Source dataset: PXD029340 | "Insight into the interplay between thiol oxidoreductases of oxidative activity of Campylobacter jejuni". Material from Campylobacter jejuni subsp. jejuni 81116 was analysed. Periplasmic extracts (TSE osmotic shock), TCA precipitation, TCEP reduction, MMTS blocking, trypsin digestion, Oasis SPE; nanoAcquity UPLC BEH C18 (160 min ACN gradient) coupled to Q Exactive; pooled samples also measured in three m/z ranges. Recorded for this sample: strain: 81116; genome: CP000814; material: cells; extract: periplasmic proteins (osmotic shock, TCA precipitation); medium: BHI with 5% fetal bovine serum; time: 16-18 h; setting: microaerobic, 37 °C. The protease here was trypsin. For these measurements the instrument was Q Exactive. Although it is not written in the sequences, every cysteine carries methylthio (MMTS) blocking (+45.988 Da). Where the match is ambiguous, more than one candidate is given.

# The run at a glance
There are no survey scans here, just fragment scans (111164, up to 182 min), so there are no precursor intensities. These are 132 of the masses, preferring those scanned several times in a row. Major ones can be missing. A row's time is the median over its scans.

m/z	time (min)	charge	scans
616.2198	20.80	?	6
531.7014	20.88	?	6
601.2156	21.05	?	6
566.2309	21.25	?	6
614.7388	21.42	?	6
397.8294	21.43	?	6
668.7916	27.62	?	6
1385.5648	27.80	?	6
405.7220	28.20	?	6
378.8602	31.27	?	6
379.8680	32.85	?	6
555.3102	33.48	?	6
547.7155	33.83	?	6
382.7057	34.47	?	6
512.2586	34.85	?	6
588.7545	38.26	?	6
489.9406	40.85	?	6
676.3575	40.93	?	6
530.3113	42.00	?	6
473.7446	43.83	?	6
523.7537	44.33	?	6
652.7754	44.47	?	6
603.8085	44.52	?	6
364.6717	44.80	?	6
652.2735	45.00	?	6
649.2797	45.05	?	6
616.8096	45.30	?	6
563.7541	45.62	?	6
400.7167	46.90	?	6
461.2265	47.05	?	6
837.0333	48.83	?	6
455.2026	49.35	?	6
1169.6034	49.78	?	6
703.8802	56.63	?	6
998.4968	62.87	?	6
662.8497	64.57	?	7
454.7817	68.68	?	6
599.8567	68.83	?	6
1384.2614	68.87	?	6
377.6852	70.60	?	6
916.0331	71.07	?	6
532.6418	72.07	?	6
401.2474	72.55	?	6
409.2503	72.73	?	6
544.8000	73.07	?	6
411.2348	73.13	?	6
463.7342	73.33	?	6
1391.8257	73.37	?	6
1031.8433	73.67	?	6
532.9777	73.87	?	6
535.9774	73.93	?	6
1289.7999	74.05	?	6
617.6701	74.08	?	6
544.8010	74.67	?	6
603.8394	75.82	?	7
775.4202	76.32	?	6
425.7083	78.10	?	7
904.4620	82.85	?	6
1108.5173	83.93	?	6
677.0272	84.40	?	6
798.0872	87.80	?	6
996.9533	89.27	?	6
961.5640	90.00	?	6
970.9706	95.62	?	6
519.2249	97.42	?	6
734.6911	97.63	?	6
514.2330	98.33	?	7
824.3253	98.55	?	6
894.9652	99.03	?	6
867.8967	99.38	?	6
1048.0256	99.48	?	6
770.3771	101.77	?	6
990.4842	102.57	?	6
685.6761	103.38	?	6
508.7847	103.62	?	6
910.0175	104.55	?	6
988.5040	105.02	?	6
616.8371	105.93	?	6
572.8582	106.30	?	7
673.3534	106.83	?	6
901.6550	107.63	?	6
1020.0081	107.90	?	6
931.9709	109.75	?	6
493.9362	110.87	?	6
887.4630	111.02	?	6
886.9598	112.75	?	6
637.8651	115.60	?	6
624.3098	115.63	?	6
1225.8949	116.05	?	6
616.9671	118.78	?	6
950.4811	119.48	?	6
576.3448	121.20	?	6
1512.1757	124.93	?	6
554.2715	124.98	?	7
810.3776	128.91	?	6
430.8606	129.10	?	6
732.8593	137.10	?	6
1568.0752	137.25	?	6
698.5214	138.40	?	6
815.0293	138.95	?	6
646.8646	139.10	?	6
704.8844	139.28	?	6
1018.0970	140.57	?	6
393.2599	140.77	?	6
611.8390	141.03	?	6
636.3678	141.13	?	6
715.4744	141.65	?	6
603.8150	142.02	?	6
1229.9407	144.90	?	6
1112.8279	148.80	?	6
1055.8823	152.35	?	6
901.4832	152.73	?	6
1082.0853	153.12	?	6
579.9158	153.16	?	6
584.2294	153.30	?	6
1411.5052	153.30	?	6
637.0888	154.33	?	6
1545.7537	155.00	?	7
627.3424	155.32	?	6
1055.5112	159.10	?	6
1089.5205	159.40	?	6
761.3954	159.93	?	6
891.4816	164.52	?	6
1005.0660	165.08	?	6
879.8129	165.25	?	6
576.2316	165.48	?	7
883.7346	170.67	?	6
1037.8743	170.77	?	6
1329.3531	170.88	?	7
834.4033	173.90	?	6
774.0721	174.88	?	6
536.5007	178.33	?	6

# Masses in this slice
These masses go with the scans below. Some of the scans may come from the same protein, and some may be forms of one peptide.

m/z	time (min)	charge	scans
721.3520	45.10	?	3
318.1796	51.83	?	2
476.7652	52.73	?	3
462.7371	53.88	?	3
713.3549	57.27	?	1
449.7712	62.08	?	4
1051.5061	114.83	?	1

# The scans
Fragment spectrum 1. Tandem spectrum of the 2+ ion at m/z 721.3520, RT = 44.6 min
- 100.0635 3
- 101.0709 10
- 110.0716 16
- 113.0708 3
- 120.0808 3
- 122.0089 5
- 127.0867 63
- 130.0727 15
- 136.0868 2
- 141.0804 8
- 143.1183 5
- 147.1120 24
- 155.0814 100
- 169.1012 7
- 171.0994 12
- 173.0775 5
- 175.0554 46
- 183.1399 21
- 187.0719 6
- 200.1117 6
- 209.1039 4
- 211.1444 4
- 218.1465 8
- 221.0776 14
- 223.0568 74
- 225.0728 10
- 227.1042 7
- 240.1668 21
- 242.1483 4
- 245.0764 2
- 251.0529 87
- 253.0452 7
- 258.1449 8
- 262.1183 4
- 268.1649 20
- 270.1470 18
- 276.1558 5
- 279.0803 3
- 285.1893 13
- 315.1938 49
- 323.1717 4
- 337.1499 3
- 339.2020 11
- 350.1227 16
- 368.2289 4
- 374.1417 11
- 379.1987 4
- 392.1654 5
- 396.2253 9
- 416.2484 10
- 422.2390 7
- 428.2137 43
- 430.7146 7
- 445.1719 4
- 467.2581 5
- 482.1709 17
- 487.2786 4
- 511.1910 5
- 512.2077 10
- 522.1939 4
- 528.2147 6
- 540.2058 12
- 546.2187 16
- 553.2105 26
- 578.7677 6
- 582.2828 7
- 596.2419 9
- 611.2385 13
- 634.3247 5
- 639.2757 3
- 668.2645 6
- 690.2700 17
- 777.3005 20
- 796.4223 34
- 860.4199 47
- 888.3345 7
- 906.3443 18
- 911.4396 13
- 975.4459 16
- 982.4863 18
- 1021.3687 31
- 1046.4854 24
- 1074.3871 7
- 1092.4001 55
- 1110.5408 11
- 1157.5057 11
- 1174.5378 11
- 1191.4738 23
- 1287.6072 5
Peptide: GPIQADPEM[Oxidation]ATPAK
Match confidence: high, 99%
Fragment annotation: 101.0709 -> immonium Q, 127.0867 -> a2, 147.1120 -> y1, 155.0814 -> b2, 218.1465 -> y2, 240.1668 -> a3, 268.1649 -> b3, 339.2020 -> internal PIQ, 368.2289 -> a4, 379.1987 -> b4-NH3, 396.2253 -> b4, 416.2484 -> y4, 428.2137 -> internal IQAD, 430.7146 -> y8^2, 445.1719 -> internal PEM[Oxidation]A, 467.2581 -> b5, 487.2786 -> y5, 546.2187 -> internal PEM[Oxidation]AT, 578.7677 -> y11-H2O^2, 582.2828 -> b6, 634.3247 -> y6, 796.4223 -> y8-CH4SO, 860.4199 -> y8, 911.4396 -> y9-CH4SO, 975.4459 -> y9, 982.4863 -> y10-CH4SO, 1046.4854 -> y10, 1110.5408 -> y11-CH4SO, 1157.5057 -> y11-NH3, 1174.5378 -> y11, 1287.6072 -> y12
Further peaks fit a co-eluting peptide: TCVADESHAGCEK/2 at m/z 721.26, with 251.0529 -> b2, 276.1558 -> y2, 482.1709 -> y4, 553.2105 -> y5, 690.2700 -> y6, 777.3005 -> y7, 906.3443 -> y8, 1021.3687 -> y9, 1092.4001 -> y10, 1191.4738 -> y11

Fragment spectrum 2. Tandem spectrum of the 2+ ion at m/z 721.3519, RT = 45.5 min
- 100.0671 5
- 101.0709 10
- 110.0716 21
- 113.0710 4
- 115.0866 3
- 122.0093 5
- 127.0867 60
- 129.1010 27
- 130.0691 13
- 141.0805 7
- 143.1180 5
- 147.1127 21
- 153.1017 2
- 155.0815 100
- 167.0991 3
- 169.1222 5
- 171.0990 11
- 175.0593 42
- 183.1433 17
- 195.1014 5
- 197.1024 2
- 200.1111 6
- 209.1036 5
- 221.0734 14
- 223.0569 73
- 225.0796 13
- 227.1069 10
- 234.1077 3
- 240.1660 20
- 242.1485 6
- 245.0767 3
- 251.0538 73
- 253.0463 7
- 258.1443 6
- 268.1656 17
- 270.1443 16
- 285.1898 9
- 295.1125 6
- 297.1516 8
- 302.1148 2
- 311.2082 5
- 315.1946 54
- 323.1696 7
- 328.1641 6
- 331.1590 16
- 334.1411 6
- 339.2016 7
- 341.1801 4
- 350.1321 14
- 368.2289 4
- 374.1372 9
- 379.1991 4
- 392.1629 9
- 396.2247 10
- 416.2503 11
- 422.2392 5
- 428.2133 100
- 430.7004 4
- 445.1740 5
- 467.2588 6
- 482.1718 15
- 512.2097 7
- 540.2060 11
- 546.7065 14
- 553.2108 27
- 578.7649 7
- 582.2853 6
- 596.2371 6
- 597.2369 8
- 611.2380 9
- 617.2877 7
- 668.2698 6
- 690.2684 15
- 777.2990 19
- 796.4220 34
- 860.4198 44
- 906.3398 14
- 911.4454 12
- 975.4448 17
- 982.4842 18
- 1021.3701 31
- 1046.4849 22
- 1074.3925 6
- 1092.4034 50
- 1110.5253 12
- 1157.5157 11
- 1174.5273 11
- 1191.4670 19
Same precursor as scan 1. Shared peaks include scan 1's b5, b6, y1, y4, y8, y9, y10 and y11.
Peptide: GPIQADPEM[Oxidation]ATPAK
Match confidence: high, 99%
Fragment annotation: 101.0709 -> immonium Q, 127.0867 -> a2, 129.1010 -> y1-H2O, 147.1127 -> y1, 155.0815 -> b2, 268.1656 -> b3, 270.1443 -> internal ATP, 339.2016 -> internal PIQ, 341.1801 -> internal ATPA, 368.2289 -> a4, 374.1372 -> internal PEM[Oxidation], 379.1991 -> b4-NH3, 396.2247 -> b4, 416.2503 -> y4, 428.2133 -> internal IQAD, 445.1740 -> internal PEM[Oxidation]A, 467.2588 -> b5, 578.7649 -> y11-H2O^2, 582.2853 -> b6, 796.4220 -> y8-CH4SO, 860.4198 -> y8, 911.4454 -> y9-CH4SO, 975.4448 -> y9, 982.4842 -> y10-CH4SO, 1046.4849 -> y10, 1157.5157 -> y11-NH3, 1174.5273 -> y11

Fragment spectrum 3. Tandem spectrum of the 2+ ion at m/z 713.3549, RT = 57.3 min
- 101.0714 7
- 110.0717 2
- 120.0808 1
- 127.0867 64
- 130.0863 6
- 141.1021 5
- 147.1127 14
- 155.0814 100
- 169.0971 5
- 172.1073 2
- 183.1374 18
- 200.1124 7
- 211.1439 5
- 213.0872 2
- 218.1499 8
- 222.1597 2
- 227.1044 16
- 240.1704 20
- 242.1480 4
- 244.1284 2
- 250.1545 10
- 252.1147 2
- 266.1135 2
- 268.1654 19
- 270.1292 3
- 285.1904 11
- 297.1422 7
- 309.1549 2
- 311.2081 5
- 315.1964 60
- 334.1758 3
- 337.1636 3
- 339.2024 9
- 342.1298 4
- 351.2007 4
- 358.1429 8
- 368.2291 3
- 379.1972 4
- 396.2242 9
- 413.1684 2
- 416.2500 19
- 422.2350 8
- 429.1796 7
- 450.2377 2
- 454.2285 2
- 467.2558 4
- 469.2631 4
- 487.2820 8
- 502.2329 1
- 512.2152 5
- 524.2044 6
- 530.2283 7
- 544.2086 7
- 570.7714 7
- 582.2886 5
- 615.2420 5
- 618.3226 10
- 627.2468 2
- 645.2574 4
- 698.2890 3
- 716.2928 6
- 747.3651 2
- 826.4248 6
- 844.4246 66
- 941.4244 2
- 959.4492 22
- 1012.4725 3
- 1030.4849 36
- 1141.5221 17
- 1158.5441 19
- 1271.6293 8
Relative to scan 2, this peptide measures about 15.99 Da lighter. Shared peaks include that scan's b2, b3, b4, b5, b6, y1 and y4. Shifted by that mass: scan 2's y8 to 844.4246, y9 to 959.4492, y10 to 1030.4849, y11 to 1158.5441.
Peptide: GPIQADPEMATPAK
Match confidence: high, 99%
Fragment annotation: 101.0714 -> immonium Q, 127.0867 -> a2, 130.0863 -> y1-NH3, 141.1021 -> internal PA-CO, 147.1127 -> y1, 155.0814 -> b2, 169.0971 -> internal PA, 211.1439 -> internal PI, 213.0872 -> internal DP, 218.1499 -> y2, 227.1044 -> internal PE, 240.1704 -> a3, 242.1480 -> internal IQ, 250.1545 -> b3-H2O, 268.1654 -> b3, 339.2024 -> internal PIQ, 342.1298 -> internal DPE, 358.1429 -> internal PEM, 368.2291 -> a4, 379.1972 -> b4-NH3, 396.2242 -> b4, 413.1684 -> internal ADPE, 416.2500 -> y4, 429.1796 -> internal PEMA, 450.2377 -> b5-NH3, 467.2558 -> b5, 487.2820 -> y5, 530.2283 -> internal PEMAT, 570.7714 -> y11-H2O^2, 582.2886 -> b6, 618.3226 -> y6, 747.3651 -> y7, 844.4246 -> y8, 959.4492 -> y9, 1012.4725 -> y10-H2O, 1030.4849 -> y10, 1141.5221 -> y11-NH3, 1158.5441 -> y11, 1271.6293 -> y12

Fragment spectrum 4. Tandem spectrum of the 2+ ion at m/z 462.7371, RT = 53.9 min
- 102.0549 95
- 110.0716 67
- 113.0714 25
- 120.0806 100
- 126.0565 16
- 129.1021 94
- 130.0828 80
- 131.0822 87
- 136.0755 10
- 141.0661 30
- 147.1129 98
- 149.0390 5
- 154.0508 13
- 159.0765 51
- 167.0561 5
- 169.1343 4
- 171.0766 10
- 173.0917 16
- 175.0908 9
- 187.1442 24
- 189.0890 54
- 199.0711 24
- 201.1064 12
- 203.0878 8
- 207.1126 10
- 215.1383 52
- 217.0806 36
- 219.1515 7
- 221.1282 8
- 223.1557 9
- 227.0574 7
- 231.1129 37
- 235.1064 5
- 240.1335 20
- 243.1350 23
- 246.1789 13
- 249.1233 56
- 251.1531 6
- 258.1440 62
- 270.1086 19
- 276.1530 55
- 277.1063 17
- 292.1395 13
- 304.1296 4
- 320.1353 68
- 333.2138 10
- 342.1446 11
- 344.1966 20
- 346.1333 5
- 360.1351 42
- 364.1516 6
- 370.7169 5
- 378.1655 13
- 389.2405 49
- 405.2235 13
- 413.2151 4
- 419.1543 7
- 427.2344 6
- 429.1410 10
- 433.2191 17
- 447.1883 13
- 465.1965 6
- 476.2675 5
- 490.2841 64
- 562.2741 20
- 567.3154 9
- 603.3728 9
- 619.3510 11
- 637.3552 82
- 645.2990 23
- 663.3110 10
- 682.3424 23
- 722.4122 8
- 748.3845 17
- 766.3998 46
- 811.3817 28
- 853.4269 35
Peptide: ASEFTLEK
Match confidence: high, 99%
Fragment annotation: 102.0549 -> immonium E, 120.0806 -> immonium F, 129.1021 -> y1-H2O, 131.0822 -> a2, 141.0661 -> b2-H2O, 147.1129 -> y1, 159.0765 -> b2, 258.1440 -> y2-H2O, 270.1086 -> b3-H2O, 276.1530 -> y2, 364.1516 -> internal SEF, 378.1655 -> internal EFT, 389.2405 -> y3, 465.1965 -> internal SEFT, 490.2841 -> y4, 619.3510 -> y5-H2O, 637.3552 -> y5, 748.3845 -> y6-H2O, 766.3998 -> y6, 853.4269 -> y7
Further peaks fit a co-eluting peptide: IEDSFSVK/2 at m/z 462.74, with 243.1350 -> b2, 246.1789 -> y2, 333.2138 -> y3, 567.3154 -> y5, 682.3424 -> y6, 811.3817 -> y7

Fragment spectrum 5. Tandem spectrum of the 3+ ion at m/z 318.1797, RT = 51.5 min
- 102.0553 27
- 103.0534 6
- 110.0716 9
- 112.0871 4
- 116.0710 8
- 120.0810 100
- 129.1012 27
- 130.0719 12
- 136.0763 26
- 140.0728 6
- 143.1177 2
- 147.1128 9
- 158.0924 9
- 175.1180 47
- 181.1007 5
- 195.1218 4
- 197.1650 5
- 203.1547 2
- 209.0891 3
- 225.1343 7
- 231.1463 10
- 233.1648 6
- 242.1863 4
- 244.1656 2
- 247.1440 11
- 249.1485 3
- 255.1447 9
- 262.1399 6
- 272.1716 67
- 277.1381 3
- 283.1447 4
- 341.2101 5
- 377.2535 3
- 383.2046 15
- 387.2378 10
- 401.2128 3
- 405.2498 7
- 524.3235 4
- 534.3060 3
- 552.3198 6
Peptide: KLYFEPR
Match confidence: high, 98%
Fragment annotation: 102.0553 -> immonium E, 112.0871 -> immonium R-NH3, 120.0810 -> immonium F, 136.0763 -> immonium Y, 158.0924 -> y1-NH3, 175.1180 -> y1, 242.1863 -> b2, 255.1447 -> y2-NH3, 272.1716 -> y2, 377.2535 -> a3, 383.2046 -> y3-H2O, 387.2378 -> b3-H2O, 401.2128 -> y3, 405.2498 -> b3, 524.3235 -> a4, 534.3060 -> b4-H2O, 552.3198 -> b4

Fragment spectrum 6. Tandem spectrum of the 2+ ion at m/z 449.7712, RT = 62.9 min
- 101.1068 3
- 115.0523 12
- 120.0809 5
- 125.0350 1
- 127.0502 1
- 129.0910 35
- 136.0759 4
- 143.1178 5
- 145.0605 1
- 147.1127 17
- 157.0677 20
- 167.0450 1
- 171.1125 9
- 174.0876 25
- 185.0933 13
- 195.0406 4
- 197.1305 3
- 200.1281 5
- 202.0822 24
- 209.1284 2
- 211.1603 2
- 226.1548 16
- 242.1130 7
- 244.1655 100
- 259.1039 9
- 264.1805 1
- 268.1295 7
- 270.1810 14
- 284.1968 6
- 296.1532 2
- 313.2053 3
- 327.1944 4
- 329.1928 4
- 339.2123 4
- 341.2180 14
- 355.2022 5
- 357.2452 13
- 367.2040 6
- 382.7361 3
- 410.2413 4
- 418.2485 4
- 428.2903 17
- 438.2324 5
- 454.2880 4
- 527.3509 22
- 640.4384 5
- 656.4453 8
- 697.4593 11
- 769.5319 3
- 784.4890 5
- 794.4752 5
Peptide: NSGLVALPK
Match confidence: high, 99%
Fragment annotation: 101.1068 -> immonium K, 127.0502 -> internal SG-H2O, 143.1178 -> internal GL-CO, 145.0605 -> internal SG, 147.1127 -> y1, 171.1125 -> internal GL, 174.0876 -> a2, 202.0822 -> b2, 226.1548 -> y2-H2O, 244.1655 -> y2, 259.1039 -> b3, 264.1805 -> y5^2, 270.1810 -> internal GLV, 284.1968 -> internal LVA, 341.2180 -> internal GLVA, 357.2452 -> y3, 428.2903 -> y4, 527.3509 -> y5, 640.4384 -> y6, 697.4593 -> y7, 784.4890 -> y8

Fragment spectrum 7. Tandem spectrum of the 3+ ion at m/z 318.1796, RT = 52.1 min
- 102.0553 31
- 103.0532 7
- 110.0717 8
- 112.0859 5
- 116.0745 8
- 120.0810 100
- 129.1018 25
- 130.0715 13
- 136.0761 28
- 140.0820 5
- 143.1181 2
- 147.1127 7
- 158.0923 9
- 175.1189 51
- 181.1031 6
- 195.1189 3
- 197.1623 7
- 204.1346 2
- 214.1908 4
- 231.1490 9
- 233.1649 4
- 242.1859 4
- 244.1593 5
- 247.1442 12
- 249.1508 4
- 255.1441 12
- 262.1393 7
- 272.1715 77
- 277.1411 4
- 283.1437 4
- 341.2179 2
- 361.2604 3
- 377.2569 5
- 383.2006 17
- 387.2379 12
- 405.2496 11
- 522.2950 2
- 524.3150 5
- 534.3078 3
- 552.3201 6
The same precursor as scan 5. The peaks in common include scan 5's b2, b3, b4, y1 and y2.
Peptide: KLYFEPR
Match confidence: fairly high, 95%
Fragment annotation: 102.0553 -> immonium E, 112.0859 -> immonium R-NH3, 120.0810 -> immonium F, 136.0761 -> immonium Y, 158.0923 -> y1-NH3, 175.1189 -> y1, 214.1908 -> a2, 242.1859 -> b2, 255.1441 -> y2-NH3, 272.1715 -> y2, 377.2569 -> a3, 383.2006 -> y3-H2O, 387.2379 -> b3-H2O, 405.2496 -> b3, 534.3078 -> b4-H2O, 552.3201 -> b4

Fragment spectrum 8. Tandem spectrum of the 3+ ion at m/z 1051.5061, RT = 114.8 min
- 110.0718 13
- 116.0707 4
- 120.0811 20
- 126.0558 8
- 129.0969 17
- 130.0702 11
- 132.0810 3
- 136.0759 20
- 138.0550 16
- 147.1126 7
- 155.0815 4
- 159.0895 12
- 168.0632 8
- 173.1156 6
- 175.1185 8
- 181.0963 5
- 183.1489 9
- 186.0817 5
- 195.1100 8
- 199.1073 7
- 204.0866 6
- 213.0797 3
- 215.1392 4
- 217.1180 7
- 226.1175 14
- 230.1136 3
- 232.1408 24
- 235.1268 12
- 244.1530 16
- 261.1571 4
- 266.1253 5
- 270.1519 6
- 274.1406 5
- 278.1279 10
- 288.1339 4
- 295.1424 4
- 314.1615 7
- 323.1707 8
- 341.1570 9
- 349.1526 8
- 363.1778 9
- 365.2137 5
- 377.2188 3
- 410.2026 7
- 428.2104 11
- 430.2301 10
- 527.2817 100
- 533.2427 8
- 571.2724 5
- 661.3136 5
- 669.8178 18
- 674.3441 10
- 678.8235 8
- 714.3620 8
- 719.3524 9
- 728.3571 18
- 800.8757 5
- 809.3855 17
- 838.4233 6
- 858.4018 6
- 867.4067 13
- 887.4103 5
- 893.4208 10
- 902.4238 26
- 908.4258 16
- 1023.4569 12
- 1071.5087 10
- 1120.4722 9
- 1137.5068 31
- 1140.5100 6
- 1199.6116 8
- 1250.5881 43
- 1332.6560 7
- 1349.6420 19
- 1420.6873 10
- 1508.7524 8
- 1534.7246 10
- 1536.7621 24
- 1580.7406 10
Peptide: WTANPHHLNSPTVYNAVLNNTQFWDGR
Match confidence: high, 99%
Fragment annotation: 110.0718 -> immonium H, 120.0811 -> immonium F, 136.0759 -> immonium Y, 159.0895 -> immonium W, 175.1185 -> y1, 181.0963 -> internal PT-H2O, 199.1073 -> internal PT, 230.1136 -> internal TQ, 232.1408 -> y2, 288.1339 -> b2, 341.1570 -> b3-H2O, 533.2427 -> y4, 571.2724 -> b10-NH3^2, 669.8178 -> b12-H2O^2, 678.8235 -> b12^2, 719.3524 -> b13-H2O^2, 728.3571 -> b13^2, 800.8757 -> b14-H2O^2, 858.4018 -> b15-NH3^2, 893.4208 -> b16-H2O^2, 902.4238 -> b16^2, 1023.4569 -> y8, 1071.5087 -> b9, 1120.4722 -> y9-NH3, 1137.5068 -> y9, 1250.5881 -> y10, 1349.6420 -> y11, 1420.6873 -> y12, 1534.7246 -> y13

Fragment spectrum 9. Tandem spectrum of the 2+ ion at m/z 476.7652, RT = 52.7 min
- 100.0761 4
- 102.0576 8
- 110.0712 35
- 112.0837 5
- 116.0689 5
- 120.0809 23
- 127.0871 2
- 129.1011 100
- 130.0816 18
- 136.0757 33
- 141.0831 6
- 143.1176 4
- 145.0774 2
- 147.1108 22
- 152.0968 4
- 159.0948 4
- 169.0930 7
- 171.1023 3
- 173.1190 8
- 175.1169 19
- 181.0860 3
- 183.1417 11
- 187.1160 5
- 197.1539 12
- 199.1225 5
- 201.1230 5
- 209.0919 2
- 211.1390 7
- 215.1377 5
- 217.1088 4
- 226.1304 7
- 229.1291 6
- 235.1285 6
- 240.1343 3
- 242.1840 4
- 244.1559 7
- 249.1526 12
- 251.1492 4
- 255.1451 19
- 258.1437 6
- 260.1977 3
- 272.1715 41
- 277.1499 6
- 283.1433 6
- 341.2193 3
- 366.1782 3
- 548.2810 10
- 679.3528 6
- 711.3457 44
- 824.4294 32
The same neutral mass as scan 7, at another charge. Recurring here: that scan's b2, y1 and y2.
Peptide: KLYFEPR
Match confidence: fairly high, 95%
Fragment annotation: 120.0809 -> immonium F, 136.0757 -> immonium Y, 175.1169 -> y1, 242.1840 -> b2, 255.1451 -> y2-NH3, 272.1715 -> y2, 548.2810 -> y4, 711.3457 -> y5, 824.4294 -> y6

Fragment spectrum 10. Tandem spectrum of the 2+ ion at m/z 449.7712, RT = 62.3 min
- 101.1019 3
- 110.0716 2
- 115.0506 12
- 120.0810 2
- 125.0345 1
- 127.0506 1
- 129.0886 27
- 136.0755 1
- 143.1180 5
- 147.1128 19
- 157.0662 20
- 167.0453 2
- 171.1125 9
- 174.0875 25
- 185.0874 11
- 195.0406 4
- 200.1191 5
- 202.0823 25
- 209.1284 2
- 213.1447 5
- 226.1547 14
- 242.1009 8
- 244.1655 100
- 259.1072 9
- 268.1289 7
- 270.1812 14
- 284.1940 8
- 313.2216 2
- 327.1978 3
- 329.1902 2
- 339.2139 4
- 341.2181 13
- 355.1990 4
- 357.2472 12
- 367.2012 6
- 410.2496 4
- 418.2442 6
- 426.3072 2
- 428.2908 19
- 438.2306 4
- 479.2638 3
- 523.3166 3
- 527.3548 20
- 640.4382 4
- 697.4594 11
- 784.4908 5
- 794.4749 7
The same precursor as scan 6. Recurring here: that scan's y1, y2, y3, y4, y5, y6, y7 and y8.
Peptide: NSGLVALPK
Match confidence: high, 99%
Fragment annotation: 143.1180 -> internal GL-CO, 147.1128 -> y1, 171.1125 -> internal GL, 174.0875 -> a2, 202.0823 -> b2, 226.1547 -> y2-H2O, 244.1655 -> y2, 270.1812 -> internal GLV, 341.2181 -> internal GLVA, 357.2472 -> y3, 428.2908 -> y4, 527.3548 -> y5, 640.4382 -> y6, 697.4594 -> y7, 784.4908 -> y8

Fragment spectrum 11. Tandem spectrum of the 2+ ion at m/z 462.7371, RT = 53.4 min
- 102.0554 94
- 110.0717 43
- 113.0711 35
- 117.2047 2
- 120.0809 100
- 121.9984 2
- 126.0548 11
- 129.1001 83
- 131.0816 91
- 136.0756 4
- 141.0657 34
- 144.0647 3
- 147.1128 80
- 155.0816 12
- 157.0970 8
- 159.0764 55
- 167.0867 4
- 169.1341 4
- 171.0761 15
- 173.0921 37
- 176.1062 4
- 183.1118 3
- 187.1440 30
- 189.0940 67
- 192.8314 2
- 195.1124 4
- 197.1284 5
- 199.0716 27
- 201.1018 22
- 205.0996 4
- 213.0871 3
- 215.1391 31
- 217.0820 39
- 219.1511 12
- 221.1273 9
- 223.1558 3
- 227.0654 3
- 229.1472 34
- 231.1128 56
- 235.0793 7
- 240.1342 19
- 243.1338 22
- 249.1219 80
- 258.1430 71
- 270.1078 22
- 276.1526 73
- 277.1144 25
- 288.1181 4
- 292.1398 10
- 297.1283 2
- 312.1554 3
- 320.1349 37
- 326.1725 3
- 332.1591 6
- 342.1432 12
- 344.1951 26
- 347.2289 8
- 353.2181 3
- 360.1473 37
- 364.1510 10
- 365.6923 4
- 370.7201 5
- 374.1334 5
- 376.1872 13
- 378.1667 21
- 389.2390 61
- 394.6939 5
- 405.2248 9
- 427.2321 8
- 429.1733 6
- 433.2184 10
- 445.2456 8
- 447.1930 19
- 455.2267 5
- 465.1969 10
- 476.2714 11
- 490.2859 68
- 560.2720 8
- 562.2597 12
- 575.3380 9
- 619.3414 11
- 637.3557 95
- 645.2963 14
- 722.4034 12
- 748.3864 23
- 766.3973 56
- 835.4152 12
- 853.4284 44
The same precursor as scan 4. Shared peaks include scan 4's b2, y1, y2, y3, y4, y5, y6 and y7.
Peptide: ASEFTLEK
Match confidence: high, 99%
Fragment annotation: 102.0554 -> immonium E, 120.0809 -> immonium F, 131.0816 -> a2, 141.0657 -> b2-H2O, 147.1128 -> y1, 159.0764 -> b2, 187.1440 -> internal TL-CO, 197.1284 -> internal TL-H2O, 199.0716 -> internal SE-H2O, 215.1391 -> internal TL, 217.0820 -> internal SE, 221.1273 -> internal FT-CO, 231.1128 -> internal FT-H2O, 243.1338 -> internal LE, 249.1219 -> internal FT, 258.1430 -> y2-H2O, 270.1078 -> b3-H2O, 276.1526 -> y2, 288.1181 -> b3, 364.1510 -> internal SEF, 378.1667 -> internal EFT, 389.2390 -> y3, 465.1969 -> internal SEFT, 490.2859 -> y4, 619.3414 -> y5-H2O, 637.3557 -> y5, 748.3864 -> y6-H2O, 766.3973 -> y6, 835.4152 -> y7-H2O, 853.4284 -> y7

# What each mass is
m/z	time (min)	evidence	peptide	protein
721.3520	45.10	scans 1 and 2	GPIQADPEM[Oxidation]ATPAK	Cytochrome-c peroxidase (A0A5Y9EXZ0)
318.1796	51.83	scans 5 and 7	KLYFEPR	Cytochrome-c peroxidase (A0A5Y9EXZ0)
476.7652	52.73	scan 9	KLYFEPR	Cytochrome-c peroxidase (A0A5Y9EXZ0)
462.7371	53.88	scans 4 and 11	ASEFTLEK	Cytochrome-c peroxidase (A0A5Y9EXZ0)
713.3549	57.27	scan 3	GPIQADPEMATPAK	Cytochrome-c peroxidase (A0A5Y9EXZ0)
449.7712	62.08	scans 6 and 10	NSGLVALPK	Cytochrome-c peroxidase (A0A5Y9EXZ0)
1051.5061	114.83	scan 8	WTANPHHLNSPTVYNAVLNNTQFWDGR	Cytochrome-c peroxidase (A0A5Y9EXZ0)

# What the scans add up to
- Scans 1, 2, 3, 4, 5, 6, 7, 8, 9, 10 and 11: 5 peptides of Cytochrome-c peroxidase (F0J77_06135, A0A5Y9EXZ0). These scans cover residues 28-36, 52-59, 65-71, 102-128 and 138-151 of its 341 residues.